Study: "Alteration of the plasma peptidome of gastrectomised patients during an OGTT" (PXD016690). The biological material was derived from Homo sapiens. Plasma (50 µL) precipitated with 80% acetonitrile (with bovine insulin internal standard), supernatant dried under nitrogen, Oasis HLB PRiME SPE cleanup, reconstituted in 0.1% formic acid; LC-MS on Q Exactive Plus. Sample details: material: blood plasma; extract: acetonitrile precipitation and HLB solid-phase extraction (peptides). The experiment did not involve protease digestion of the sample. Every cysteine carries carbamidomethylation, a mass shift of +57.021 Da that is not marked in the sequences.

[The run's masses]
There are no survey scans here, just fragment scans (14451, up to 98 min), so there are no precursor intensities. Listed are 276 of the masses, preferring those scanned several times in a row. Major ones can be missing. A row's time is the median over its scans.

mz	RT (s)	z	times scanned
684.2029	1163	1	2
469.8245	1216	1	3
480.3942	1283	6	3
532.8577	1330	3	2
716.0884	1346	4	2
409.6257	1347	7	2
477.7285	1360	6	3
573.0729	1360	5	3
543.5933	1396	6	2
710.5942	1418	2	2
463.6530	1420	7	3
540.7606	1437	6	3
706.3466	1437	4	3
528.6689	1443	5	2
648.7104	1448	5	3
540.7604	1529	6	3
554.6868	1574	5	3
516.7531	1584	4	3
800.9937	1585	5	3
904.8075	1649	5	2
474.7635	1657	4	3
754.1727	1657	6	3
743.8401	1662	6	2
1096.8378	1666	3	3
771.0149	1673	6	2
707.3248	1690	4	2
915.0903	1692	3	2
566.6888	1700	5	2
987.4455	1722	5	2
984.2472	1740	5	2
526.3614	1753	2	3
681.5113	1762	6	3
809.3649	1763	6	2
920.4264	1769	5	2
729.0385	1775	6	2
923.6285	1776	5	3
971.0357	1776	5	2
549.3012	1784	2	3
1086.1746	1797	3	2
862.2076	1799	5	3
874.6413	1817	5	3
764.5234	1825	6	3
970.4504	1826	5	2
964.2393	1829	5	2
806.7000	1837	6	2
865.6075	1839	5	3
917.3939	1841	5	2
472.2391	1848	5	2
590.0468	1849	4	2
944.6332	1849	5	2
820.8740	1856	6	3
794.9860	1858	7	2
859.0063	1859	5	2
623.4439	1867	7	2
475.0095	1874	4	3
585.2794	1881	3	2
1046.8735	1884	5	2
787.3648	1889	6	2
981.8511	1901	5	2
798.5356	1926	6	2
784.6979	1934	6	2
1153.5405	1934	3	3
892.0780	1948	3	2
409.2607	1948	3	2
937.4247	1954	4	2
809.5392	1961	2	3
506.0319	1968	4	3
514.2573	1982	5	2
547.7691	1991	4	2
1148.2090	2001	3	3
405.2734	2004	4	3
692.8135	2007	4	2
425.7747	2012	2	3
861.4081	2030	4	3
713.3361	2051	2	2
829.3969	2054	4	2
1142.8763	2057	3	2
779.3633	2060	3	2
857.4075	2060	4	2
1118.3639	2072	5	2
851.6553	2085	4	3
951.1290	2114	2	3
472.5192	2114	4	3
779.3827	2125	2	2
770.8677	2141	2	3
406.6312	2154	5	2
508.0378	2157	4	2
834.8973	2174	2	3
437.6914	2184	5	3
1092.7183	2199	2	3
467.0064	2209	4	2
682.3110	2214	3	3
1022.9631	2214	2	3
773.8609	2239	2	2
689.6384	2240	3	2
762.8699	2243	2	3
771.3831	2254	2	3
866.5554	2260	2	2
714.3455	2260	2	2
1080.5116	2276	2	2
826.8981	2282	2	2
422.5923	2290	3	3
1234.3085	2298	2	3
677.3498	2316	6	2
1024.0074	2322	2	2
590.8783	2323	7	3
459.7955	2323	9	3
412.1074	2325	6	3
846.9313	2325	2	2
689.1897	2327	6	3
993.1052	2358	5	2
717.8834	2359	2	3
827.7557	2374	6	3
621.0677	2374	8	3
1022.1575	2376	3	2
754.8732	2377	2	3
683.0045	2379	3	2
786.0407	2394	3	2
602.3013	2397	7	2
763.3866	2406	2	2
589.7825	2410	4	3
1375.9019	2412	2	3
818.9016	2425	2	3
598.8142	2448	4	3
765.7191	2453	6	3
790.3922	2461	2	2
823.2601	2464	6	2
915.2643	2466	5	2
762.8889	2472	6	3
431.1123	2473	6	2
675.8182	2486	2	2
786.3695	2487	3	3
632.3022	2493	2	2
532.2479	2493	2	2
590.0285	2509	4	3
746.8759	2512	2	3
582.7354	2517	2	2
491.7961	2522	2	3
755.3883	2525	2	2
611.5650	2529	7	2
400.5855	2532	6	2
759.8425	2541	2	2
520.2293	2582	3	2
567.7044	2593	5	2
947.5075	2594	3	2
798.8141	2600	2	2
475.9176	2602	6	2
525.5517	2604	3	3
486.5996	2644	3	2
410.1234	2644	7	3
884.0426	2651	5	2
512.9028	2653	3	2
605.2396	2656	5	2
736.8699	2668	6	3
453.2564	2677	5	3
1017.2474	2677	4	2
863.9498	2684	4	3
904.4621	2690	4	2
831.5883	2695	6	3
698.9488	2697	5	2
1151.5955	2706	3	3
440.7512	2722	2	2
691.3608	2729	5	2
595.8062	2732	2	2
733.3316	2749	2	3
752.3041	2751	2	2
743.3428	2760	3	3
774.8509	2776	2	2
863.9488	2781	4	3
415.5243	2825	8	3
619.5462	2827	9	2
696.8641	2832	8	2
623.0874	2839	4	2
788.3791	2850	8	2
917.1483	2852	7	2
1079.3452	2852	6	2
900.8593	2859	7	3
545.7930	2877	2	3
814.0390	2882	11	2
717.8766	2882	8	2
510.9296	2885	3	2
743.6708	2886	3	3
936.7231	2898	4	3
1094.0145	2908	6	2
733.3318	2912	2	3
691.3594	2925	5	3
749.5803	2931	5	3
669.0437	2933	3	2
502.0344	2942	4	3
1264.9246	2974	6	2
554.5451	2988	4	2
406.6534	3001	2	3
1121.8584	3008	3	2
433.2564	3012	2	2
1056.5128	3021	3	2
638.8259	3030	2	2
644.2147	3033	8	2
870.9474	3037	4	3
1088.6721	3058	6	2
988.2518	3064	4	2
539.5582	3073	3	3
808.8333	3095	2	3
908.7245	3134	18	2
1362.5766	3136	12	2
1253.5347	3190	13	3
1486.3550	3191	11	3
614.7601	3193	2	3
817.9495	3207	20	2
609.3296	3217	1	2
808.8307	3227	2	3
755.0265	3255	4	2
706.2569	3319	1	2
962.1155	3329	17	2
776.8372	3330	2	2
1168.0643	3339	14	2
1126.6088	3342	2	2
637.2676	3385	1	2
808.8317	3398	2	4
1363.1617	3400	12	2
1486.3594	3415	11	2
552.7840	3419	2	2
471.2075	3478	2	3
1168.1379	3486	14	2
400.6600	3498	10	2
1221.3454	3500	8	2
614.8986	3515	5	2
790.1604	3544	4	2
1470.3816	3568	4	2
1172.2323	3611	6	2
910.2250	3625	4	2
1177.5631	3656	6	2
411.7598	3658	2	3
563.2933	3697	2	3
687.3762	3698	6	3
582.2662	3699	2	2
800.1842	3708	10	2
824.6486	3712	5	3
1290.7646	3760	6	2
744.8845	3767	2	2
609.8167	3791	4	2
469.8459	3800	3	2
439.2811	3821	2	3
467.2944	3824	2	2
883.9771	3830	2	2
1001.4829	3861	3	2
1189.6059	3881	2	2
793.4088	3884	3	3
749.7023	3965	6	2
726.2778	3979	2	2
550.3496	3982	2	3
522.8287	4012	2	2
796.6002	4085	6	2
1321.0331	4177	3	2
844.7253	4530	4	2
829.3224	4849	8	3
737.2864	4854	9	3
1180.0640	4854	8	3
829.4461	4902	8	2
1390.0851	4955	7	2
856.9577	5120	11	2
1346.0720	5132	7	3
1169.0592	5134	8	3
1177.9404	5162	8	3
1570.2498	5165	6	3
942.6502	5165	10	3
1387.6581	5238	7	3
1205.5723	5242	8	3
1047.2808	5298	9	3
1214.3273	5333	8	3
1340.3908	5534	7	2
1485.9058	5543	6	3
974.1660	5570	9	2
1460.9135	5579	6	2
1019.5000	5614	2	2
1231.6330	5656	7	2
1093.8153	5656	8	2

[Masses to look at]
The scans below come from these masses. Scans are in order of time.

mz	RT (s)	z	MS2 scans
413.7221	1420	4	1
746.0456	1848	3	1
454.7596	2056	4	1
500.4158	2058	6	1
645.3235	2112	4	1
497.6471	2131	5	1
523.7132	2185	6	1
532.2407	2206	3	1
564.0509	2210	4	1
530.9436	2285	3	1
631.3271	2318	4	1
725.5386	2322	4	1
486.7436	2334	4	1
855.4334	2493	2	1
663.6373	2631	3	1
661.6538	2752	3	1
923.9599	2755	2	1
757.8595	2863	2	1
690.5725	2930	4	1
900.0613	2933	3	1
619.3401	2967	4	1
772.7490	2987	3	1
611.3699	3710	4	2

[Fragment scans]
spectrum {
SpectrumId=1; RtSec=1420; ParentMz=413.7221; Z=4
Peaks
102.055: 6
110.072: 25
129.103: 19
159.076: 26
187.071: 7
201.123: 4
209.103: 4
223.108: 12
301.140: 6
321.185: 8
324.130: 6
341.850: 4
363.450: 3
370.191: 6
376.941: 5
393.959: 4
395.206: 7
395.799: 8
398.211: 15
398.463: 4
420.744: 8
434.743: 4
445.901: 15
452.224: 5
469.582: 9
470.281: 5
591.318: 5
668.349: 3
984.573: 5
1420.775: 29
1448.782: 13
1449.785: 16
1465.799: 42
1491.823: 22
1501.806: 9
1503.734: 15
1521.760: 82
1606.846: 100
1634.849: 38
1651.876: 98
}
Assignment: DAHKSEVAHRFKDL-[Amidated], 90%
Peak identities: 102.055 Imm-E | 110.072 Imm-H | 159.076 a2 | 187.071 b2 | 324.130 b3 | 434.743 y7-NH3^2 | 452.224 b4 | 469.582 b12^3 | 984.573 y8 | 1448.782 y12-NH3 | 1449.785 y12-NH3+i | 1465.799 y12 | 1503.734 b13-H2O | 1521.760 b13

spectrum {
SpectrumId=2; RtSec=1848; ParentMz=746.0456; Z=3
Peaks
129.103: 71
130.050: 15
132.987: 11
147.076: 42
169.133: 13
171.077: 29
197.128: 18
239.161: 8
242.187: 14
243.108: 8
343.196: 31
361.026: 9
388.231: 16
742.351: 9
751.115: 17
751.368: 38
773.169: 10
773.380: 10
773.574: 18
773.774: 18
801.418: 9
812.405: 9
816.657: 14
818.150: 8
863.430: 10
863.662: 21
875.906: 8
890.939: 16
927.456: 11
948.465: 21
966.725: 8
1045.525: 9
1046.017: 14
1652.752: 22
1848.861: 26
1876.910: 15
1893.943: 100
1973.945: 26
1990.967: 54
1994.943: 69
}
Assignment: KLPECEAVCGKPKNPANPVQ, 90%
Peak identities: 130.050 y1-NH3 | 147.076 y1 | 169.133 internal PV-CO | 197.128 internal PV | 242.187 b2 | 343.196 y3 | 875.906 y16-H2O^2 | 927.456 b8 | 1045.525 b19^2 | 1046.017 y19-NH3^2 | 1876.910 b17-NH3 | 1893.943 b17 | 1973.945 b18-NH3 | 1990.967 b18 | 1994.943 y18

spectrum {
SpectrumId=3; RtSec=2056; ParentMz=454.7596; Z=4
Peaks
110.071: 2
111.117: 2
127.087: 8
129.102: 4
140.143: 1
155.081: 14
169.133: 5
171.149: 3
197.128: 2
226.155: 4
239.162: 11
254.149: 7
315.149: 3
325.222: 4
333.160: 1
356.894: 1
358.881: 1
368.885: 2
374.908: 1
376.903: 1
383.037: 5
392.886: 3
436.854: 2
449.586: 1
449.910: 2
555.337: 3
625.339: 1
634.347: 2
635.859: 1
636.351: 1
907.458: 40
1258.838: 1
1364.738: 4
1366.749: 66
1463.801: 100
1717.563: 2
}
Assignment: GPVVPPCPGRIRHFKV, 90%
Peak identities: 110.071 Imm-H | 127.087 a2 | 155.081 b2 | 197.128 y3^2 | 226.155 a3 | 254.149 b3 | 555.337 y9^2 | 1366.749 y11 | 1463.801 y12

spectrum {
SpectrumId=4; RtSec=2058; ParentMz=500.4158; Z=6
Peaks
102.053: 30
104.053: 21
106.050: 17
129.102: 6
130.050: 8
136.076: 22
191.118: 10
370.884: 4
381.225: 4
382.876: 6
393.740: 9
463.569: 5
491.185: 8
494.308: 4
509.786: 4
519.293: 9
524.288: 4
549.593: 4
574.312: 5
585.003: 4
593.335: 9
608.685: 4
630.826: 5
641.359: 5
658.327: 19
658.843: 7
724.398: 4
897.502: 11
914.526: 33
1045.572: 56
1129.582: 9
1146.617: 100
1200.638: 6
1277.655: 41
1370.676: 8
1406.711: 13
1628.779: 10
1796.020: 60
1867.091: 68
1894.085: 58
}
Assignment: ELRIETKGQYDEEEMTMQQAKRRQ, 90%
Peak identities: 102.053 a1 | 104.053 Imm-M | 130.050 y1-NH3 | 136.076 Imm-Y | 191.118 b3-H2O^2 | 381.225 b3-H2O | 382.876 y9^3 | 393.740 y6^2 | 494.308 b4-H2O | 519.293 b9-H2O^2 | 630.826 y10-NH3^2 | 641.359 b5 | 658.327 b11-H2O^2 | 724.398 b6-H2O | 897.502 y7-NH3 | 914.526 y7 | 1045.572 y8 | 1129.582 y9-NH3 | 1146.617 y9 | 1200.638 b10-H2O | 1277.655 y10 | 1406.711 y11

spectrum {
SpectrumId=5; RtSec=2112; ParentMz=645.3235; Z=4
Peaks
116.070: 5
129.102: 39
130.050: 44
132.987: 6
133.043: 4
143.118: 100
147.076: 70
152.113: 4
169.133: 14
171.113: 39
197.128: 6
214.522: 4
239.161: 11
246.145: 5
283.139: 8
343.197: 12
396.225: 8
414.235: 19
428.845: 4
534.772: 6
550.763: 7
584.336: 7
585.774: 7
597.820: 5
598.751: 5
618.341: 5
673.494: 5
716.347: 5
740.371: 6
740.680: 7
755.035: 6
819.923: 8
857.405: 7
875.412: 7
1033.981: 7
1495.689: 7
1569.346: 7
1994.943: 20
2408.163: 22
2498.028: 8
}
Relative to scan 2, the neutral mass is about 342.15 Da heavier. Recurring here: scan 2's y1, y3 and y18. Shifted by that mass: that scan's b2 to 584.336 (b6 here).
Assignment: AVGDKLPECEAVCGKPKNPANPVQ, 90%
Peak identities: 130.050 y1-NH3 | 133.043 Imm-C(cam) | 143.118 a2 | 147.076 y1 | 169.133 internal PV-CO | 171.113 b2 | 197.128 internal PV | 246.145 y2 | 283.139 internal NPA | 343.197 y3 | 414.235 internal GDKL | 584.336 b6 | 585.774 b11^2 | 1994.943 y18 | 2408.163 y22

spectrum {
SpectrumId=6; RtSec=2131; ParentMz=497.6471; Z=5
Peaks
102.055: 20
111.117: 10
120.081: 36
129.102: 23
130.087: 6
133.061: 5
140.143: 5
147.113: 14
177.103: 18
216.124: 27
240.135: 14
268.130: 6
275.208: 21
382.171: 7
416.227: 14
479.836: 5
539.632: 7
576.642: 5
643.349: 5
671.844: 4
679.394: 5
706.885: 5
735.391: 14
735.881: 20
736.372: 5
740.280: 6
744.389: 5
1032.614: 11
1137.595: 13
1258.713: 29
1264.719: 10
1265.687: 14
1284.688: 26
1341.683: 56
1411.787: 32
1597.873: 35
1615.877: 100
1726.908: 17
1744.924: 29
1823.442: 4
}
Assignment: [Gln->pyro-Glu]-QGVNDNEEGFFSARGHRPLDKK, 90%
Peak identities: 102.055 Imm-E | 120.081 Imm-F | 129.102 y1-H2O | 130.087 y1-NH3 | 147.113 y1 | 240.135 a3 | 268.130 b3 | 275.208 y2 | 382.171 b4 | 740.280 b7 | 1264.719 y11 | 1411.787 y12 | 1597.873 y14-H2O | 1615.877 y14 | 1726.908 y15-H2O | 1744.924 y15

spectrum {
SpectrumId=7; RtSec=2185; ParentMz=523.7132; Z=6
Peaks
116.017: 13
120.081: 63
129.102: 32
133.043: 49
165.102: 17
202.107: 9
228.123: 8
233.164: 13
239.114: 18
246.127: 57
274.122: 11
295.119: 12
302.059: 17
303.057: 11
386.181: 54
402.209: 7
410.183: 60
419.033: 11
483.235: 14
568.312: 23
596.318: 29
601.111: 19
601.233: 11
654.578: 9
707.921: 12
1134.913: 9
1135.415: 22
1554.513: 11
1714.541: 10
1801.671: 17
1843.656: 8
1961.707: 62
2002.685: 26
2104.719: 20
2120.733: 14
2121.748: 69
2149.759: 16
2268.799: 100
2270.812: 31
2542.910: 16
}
Assignment: THFPICIFCCGCCHRSKCGMCCKT, 90%
Peak identities: 120.081 Imm-F | 133.043 Imm-C(cam) | 239.114 b2 | 246.127 internal IC-CO | 274.122 internal IC | 386.181 b3 | 483.235 b4 | 596.318 b5 | 601.233 y14^3 | 654.578 y15^3 | 707.921 y16^3 | 1134.913 y17^2 | 1135.415 y17^2+i | 1801.671 y14 | 1961.707 y15 | 2104.719 y16-NH3 | 2121.748 y16 | 2268.799 y17

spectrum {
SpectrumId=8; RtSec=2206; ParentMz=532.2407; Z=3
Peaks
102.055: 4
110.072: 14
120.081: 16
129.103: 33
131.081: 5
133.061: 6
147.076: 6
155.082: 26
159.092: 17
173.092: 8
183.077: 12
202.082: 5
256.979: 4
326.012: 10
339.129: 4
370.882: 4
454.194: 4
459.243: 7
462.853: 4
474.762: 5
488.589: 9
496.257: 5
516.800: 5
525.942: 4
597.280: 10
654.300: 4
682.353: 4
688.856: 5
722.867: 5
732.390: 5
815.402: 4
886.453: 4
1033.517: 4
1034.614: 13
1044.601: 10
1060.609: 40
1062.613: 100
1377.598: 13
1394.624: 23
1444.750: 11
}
Assignment: EASNCFAIRHFEN, 99%
Peak identities: 102.055 a1 | 110.072 Imm-H | 120.081 Imm-F | 133.061 y1 | 173.092 a2 | 183.077 b2-H2O | 597.280 y9^2 | 654.300 y10^2 | 815.402 y6 | 886.453 y7 | 1033.517 y8 | 1377.598 y11-NH3 | 1394.624 y11

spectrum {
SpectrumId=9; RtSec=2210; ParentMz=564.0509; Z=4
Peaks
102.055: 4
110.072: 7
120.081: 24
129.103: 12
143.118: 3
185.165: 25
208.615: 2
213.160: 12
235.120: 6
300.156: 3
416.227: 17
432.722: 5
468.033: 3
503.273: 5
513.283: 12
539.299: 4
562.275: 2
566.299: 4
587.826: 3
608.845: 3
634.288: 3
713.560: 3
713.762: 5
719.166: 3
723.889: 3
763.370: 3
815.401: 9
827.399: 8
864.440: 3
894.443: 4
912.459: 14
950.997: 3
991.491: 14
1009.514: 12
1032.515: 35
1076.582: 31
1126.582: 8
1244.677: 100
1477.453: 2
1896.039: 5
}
Assignment: LVSSKPQAHGAPAPPSGSAPHFL, 90%
Peak identities: 110.072 Imm-H | 120.081 Imm-F | 185.165 a2 | 208.615 y3^2 | 213.160 b2 | 235.120 internal PH | 416.227 y3 | 503.273 b10^2 | 513.283 y4 | 562.275 internal PQAHGA | 815.401 y8 | 894.443 y9-H2O | 912.459 y9 | 991.491 y10-H2O | 1009.514 y10 | 1076.582 b11 | 1244.677 b13

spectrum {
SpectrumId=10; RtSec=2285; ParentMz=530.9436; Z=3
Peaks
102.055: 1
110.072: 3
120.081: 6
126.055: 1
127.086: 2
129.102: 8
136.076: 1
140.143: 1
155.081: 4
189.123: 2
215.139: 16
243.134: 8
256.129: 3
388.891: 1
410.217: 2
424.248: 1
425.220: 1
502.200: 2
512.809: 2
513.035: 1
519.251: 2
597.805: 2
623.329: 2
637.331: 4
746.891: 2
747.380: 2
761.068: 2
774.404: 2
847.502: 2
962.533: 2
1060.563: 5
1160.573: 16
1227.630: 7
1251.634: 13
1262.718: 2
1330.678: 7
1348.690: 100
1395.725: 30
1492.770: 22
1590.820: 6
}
Assignment: LEPGTMDSIRSSKLG, 90%
Peak identities: 102.055 Imm-E | 127.086 internal PG-CO | 155.081 internal PG | 189.123 y2 | 215.139 a2 | 243.134 b2 | 256.129 internal PGT | 424.248 y8^2 | 502.200 internal PGTMD | 597.805 y11^2 | 847.502 y8 | 962.533 y9 | 1251.634 y12 | 1330.678 y13-H2O | 1348.690 y13 | 1590.820 parent

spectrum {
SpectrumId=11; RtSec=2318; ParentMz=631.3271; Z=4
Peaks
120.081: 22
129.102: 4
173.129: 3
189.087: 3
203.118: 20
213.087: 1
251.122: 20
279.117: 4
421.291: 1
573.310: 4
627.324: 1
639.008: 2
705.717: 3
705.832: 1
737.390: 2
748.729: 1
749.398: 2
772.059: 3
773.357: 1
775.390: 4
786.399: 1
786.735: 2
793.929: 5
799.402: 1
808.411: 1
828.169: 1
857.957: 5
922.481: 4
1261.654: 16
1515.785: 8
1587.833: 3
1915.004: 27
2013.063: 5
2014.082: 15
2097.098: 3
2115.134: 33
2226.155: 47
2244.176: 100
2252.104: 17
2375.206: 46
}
Assignment: FMETVAEKALQEYRKKHREE, 99%
Peak identities: 120.081 Imm-F | 251.122 a2 | 279.117 b2 | 573.310 y8^2 | 639.008 y15^3 | 705.717 y17^3 | 748.729 y18^3 | 749.398 b18^3 | 793.929 y12^2 | 857.957 y13^2 | 922.481 y14^2 | 1515.785 y11 | 1915.004 y15 | 2014.082 y16 | 2097.098 y17-H2O | 2115.134 y17 | 2226.155 y18-H2O | 2244.176 y18 | 2375.206 b19

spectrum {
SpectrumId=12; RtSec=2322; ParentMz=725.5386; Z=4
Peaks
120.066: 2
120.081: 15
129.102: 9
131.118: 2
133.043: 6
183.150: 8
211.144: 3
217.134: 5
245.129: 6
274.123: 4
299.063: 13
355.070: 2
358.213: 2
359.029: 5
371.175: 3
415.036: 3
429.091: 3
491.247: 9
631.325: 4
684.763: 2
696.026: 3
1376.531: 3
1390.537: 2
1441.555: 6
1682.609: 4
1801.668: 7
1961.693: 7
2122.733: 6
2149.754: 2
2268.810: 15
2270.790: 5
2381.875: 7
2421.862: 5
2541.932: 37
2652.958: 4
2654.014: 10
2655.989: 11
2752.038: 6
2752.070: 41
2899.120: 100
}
Against scan 7, this peptide measures about 238.11 Da lighter. Shared peaks include that scan's y14, y15 and y17. Moved by the same mass: that scan's b4 to 245.129 (b2 here), b5 to 358.213 (b3 here).
Assignment: FPICIFCCGCCHRSKCGMCCKT, 90%
Peak identities: 120.066 y1 | 120.081 Imm-F | 133.043 Imm-C(cam) | 217.134 a2 | 245.129 b2 | 358.213 b3 | 371.175 internal PIC | 631.325 b5 | 1376.531 y21^2 | 1390.537 b21^2 | 1801.668 y14 | 1961.693 y15 | 2268.810 y17 | 2381.875 y18 | 2541.932 y19 | 2752.070 y21 | 2899.120 parent

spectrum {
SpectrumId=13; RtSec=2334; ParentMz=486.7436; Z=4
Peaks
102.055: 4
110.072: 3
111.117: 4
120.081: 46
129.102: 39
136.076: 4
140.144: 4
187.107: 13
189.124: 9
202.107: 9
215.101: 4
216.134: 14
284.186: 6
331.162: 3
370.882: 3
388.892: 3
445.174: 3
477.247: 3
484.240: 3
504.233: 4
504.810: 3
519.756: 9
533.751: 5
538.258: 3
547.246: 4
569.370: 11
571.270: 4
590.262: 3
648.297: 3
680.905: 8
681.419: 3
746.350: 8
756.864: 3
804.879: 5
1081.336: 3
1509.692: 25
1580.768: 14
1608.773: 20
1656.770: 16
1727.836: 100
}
Assignment: SKDVCKNYAEAKDVFLG, 90%
Peak identities: 102.055 Imm-E | 120.081 Imm-F | 136.076 Imm-Y | 189.124 y2 | 216.134 b2 | 331.162 b3 | 477.247 internal KNYA | 533.751 b9^2 | 590.262 b5 | 746.350 b13-H2O^2 | 804.879 b14^2 | 1509.692 b13 | 1580.768 a14 | 1608.773 b14

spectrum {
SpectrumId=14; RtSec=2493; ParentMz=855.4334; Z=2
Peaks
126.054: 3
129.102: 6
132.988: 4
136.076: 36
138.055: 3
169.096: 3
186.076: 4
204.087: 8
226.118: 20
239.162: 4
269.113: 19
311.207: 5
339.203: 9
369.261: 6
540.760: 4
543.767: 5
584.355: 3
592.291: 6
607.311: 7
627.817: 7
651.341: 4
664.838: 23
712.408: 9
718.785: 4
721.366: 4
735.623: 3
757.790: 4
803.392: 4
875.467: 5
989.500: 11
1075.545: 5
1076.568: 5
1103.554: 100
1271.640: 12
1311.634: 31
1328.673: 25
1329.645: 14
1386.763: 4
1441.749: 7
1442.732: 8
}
Assignment: RVITNQYNNPAGLYS, 99%
Peak identities: 136.076 Imm-Y | 169.096 internal PA | 226.118 internal PAG | 269.113 y2 | 339.203 internal PAGL | 369.261 b3 | 543.767 b9-NH3^2 | 584.355 b5 | 592.291 b10-NH3^2 | 607.311 y6 | 627.817 b11-NH3^2 | 664.838 b12^2 | 712.408 b6 | 875.467 b7 | 989.500 b8 | 1103.554 b9 | 1271.640 b11 | 1311.634 b12-NH3 | 1328.673 b12 | 1441.749 b13

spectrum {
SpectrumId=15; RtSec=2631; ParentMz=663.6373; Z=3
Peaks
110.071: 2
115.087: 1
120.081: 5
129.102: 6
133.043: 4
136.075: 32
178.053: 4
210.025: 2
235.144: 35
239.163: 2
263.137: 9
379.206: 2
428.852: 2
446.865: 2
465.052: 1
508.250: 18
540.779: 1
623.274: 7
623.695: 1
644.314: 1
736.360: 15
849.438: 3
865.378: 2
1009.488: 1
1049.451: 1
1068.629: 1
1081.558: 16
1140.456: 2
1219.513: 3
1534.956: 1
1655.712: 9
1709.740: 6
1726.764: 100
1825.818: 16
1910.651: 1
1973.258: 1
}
Assignment: YVATRDNCCILDERFG, 99%
Peak identities: 120.081 Imm-F | 133.043 Imm-C(cam) | 136.075 Imm-Y | 235.144 a2 | 263.137 b2 | 379.206 y3 | 508.250 y4 | 623.274 y5 | 736.360 y6 | 849.438 y7 | 1140.456 b9 | 1655.712 y13 | 1709.740 y14-NH3 | 1726.764 y14 | 1825.818 y15

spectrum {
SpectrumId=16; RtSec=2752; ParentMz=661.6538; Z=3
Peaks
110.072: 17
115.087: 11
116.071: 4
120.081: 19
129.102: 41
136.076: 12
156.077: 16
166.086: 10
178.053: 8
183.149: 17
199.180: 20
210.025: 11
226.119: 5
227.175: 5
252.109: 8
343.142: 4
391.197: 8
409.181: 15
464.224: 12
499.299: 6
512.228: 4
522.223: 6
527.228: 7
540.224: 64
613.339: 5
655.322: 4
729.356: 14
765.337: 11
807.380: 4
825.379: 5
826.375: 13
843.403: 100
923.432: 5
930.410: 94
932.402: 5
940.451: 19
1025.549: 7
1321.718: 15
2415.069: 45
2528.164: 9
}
Assignment: STKPSPMNPLPSSHMPGAF, 90%
Peak identities: 110.072 Imm-H | 120.081 Imm-F | 166.086 y1 | 226.119 internal PGA | 343.142 internal PMN | 391.197 y4 | 409.181 internal PSSH | 527.228 internal PSPMN | 540.224 internal PSSHM | 729.356 b7 | 825.379 b8-H2O | 826.375 b8-NH3 | 843.403 b8 | 923.432 b9-NH3 | 930.410 y9 | 940.451 b9

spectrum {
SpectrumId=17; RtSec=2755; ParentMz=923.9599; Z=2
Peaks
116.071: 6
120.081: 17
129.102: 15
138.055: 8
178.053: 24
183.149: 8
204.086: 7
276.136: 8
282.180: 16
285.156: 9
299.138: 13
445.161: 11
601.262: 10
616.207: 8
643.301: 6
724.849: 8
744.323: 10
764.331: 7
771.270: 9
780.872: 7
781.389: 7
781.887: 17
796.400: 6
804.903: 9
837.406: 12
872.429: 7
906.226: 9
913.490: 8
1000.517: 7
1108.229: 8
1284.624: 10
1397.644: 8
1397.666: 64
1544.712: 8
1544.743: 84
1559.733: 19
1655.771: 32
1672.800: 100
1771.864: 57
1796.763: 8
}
Assignment: LPAIM[Oxidation]RSGASGPENFQVG, 90%
Peak identities: 120.081 Imm-F | 183.149 a2 | 282.180 b3 | 285.156 y3-H2O | 913.490 b9 | 1000.517 b10 | 1397.666 b14 | 1544.743 b15 | 1655.771 b16-NH3 | 1672.800 b16 | 1771.864 b17

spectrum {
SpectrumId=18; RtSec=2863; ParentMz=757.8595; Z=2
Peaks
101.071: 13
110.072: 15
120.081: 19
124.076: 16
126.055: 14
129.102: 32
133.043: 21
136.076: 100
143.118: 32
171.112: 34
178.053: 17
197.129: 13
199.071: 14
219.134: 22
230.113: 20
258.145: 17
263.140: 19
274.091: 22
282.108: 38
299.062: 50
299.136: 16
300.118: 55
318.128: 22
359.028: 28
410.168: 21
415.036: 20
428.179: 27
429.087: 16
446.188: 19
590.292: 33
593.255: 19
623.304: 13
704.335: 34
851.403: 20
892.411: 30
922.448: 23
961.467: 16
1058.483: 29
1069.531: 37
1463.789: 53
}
Assignment: [Acetyl]-SSTQFNKGPSYGLS, 90%
Peak identities: 101.071 Imm-Q | 120.081 Imm-F | 136.076 Imm-Y | 143.118 internal GL-CO | 171.112 internal GL | 199.071 b2-H2O | 219.134 y2 | 230.113 internal TQ | 258.145 y3-H2O | 300.118 b3-H2O | 318.128 b3 | 428.179 b4-H2O | 446.188 b4 | 590.292 y11-H2O^2 | 593.255 b5 | 623.304 y6 | 892.411 b8 | 922.448 y9 | 1058.483 b10-H2O | 1069.531 y10

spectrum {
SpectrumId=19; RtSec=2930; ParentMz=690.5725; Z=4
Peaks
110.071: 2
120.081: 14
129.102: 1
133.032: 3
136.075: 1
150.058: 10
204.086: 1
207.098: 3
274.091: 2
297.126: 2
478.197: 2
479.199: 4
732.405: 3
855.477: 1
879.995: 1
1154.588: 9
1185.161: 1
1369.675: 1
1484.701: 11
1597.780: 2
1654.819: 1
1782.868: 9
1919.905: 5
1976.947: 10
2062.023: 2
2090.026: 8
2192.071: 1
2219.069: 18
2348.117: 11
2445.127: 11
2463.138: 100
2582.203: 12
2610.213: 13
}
Assignment: RSLDRNLPSDSQDLGQHGLEEDFM, 99%
Peak identities: 110.071 Imm-H | 120.081 Imm-F | 150.058 y1 | 297.126 y2 | 855.477 b7 | 1154.588 b10 | 1369.675 b12 | 1484.701 b13 | 1597.780 b14 | 1654.819 b15 | 1782.868 b16 | 1976.947 b18 | 2062.023 a19 | 2090.026 b19 | 2219.069 b20 | 2348.117 b21 | 2445.127 b22-H2O | 2463.138 b22 | 2582.203 a23 | 2610.213 b23

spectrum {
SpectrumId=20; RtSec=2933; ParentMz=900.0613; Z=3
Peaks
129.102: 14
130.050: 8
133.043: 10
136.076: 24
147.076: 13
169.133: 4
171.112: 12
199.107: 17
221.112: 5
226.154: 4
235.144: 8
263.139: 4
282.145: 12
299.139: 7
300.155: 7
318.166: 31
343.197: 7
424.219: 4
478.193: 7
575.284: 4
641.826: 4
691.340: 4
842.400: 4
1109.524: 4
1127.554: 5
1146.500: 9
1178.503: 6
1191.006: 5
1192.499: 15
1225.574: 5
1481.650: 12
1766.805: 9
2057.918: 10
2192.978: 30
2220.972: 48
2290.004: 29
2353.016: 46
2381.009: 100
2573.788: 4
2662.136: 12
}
Assignment: YVATRDNCCILDERFGSYCPTT, 90%
Peak identities: 133.043 Imm-C(cam) | 136.076 Imm-Y | 171.112 internal VA | 199.107 internal PT | 221.112 y2 | 235.144 a2 | 263.139 b2 | 300.155 y3-H2O | 318.166 y3 | 478.193 y4 | 1191.006 b19^2 | 1481.650 b12 | 1766.805 b14 | 2057.918 b17 | 2192.978 a18 | 2220.972 b18 | 2353.016 a19 | 2381.009 b19

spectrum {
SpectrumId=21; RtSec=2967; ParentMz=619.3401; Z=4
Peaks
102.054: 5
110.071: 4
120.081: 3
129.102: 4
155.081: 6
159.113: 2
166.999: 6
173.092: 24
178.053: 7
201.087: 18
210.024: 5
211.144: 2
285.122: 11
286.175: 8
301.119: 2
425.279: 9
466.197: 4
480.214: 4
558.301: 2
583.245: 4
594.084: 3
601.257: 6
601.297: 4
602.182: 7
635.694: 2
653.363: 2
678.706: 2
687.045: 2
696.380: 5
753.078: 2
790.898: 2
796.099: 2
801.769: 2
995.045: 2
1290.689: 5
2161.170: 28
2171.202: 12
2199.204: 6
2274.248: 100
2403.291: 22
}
Assignment: AELQEGARQKLHELQEKLSPLG, 55%
Peak identities: 102.054 Imm-E | 110.071 Imm-H | 173.092 a2 | 201.087 b2 | 211.144 internal PL | 286.175 y3 | 801.769 y21^3 | 2161.170 y19 | 2274.248 y20 | 2403.291 y21

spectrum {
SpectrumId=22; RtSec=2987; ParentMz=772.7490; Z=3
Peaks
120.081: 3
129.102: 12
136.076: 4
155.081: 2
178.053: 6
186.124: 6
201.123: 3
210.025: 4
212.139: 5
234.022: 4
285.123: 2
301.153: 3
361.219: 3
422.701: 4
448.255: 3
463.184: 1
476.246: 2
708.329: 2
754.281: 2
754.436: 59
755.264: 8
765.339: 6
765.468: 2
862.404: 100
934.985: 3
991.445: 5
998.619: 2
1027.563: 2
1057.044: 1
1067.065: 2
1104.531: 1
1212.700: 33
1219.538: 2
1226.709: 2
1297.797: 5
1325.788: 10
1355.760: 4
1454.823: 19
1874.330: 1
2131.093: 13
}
Assignment: GKYVPRAILVDLEPGTMDSVR, 90%
Peak identities: 136.076 Imm-Y | 155.081 internal PG | 186.124 b2 | 361.219 y3 | 422.701 y8-H2O^2 | 448.255 b4 | 476.246 y4 | 708.329 y6 | 754.436 b7-H2O | 765.339 y7 | 862.404 y8 | 934.985 y17^2 | 991.445 y9 | 998.619 b9 | 1057.044 y19-H2O^2 | 1104.531 y10 | 1212.700 b11 | 1219.538 y11 | 1297.797 a12 | 1325.788 b12 | 1454.823 b13 | 2131.093 y19

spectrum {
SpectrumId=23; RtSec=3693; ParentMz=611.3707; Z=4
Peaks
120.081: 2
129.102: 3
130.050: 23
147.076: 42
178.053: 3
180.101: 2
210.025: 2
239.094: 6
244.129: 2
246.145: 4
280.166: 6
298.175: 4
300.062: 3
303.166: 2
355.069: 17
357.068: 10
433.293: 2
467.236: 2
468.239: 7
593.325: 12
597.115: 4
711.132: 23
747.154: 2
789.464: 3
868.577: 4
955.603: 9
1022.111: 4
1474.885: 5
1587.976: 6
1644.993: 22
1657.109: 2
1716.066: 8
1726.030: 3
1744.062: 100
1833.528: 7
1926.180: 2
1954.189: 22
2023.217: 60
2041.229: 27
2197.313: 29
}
Assignment: KPRLLLFSPSVVHLGVPLSVGVQ, 99%
Peak identities: 120.081 Imm-F | 130.050 y1-NH3 | 147.076 y1 | 244.129 internal SVG | 246.145 y2 | 280.166 internal PLS-H2O | 298.175 internal PLS | 303.166 y3 | 868.577 b7 | 955.603 b8 | 1022.111 y20-H2O^2 | 1474.885 b13 | 1587.976 b14 | 1644.993 b15 | 1716.066 a16 | 1744.062 b16 | 1954.189 b18 | 2023.217 b19-H2O | 2041.229 b19 | 2197.313 b21

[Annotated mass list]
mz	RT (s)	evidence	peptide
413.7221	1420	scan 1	DAHKSEVAHRFKDL-[Amidated]
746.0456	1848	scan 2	KLPECEAVCGKPKNPANPVQ
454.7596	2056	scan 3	GPVVPPCPGRIRHFKV
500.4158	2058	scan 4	ELRIETKGQYDEEEMTMQQAKRRQ
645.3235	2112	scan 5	AVGDKLPECEAVCGKPKNPANPVQ
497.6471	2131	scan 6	[Gln->pyro-Glu]-QGVNDNEEGFFSARGHRPLDKK
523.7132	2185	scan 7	THFPICIFCCGCCHRSKCGMCCKT
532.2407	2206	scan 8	EASNCFAIRHFEN
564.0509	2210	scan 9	LVSSKPQAHGAPAPPSGSAPHFL
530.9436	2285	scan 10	LEPGTMDSIRSSKLG
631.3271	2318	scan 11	FMETVAEKALQEYRKKHREE
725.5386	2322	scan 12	FPICIFCCGCCHRSKCGMCCKT
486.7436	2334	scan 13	SKDVCKNYAEAKDVFLG
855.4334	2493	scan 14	RVITNQYNNPAGLYS
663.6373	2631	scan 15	YVATRDNCCILDERFG
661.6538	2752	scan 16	STKPSPMNPLPSSHMPGAF
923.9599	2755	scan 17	LPAIM[Oxidation]RSGASGPENFQVG
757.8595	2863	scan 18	[Acetyl]-SSTQFNKGPSYGLS
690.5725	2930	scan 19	RSLDRNLPSDSQDLGQHGLEEDFM
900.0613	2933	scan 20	YVATRDNCCILDERFGSYCPTT
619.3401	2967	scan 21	AELQEGARQKLHELQEKLSPLG (uncertain)
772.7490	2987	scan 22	GKYVPRAILVDLEPGTMDSVR
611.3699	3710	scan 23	KPRLLLFSPSVVHLGVPLSVGVQ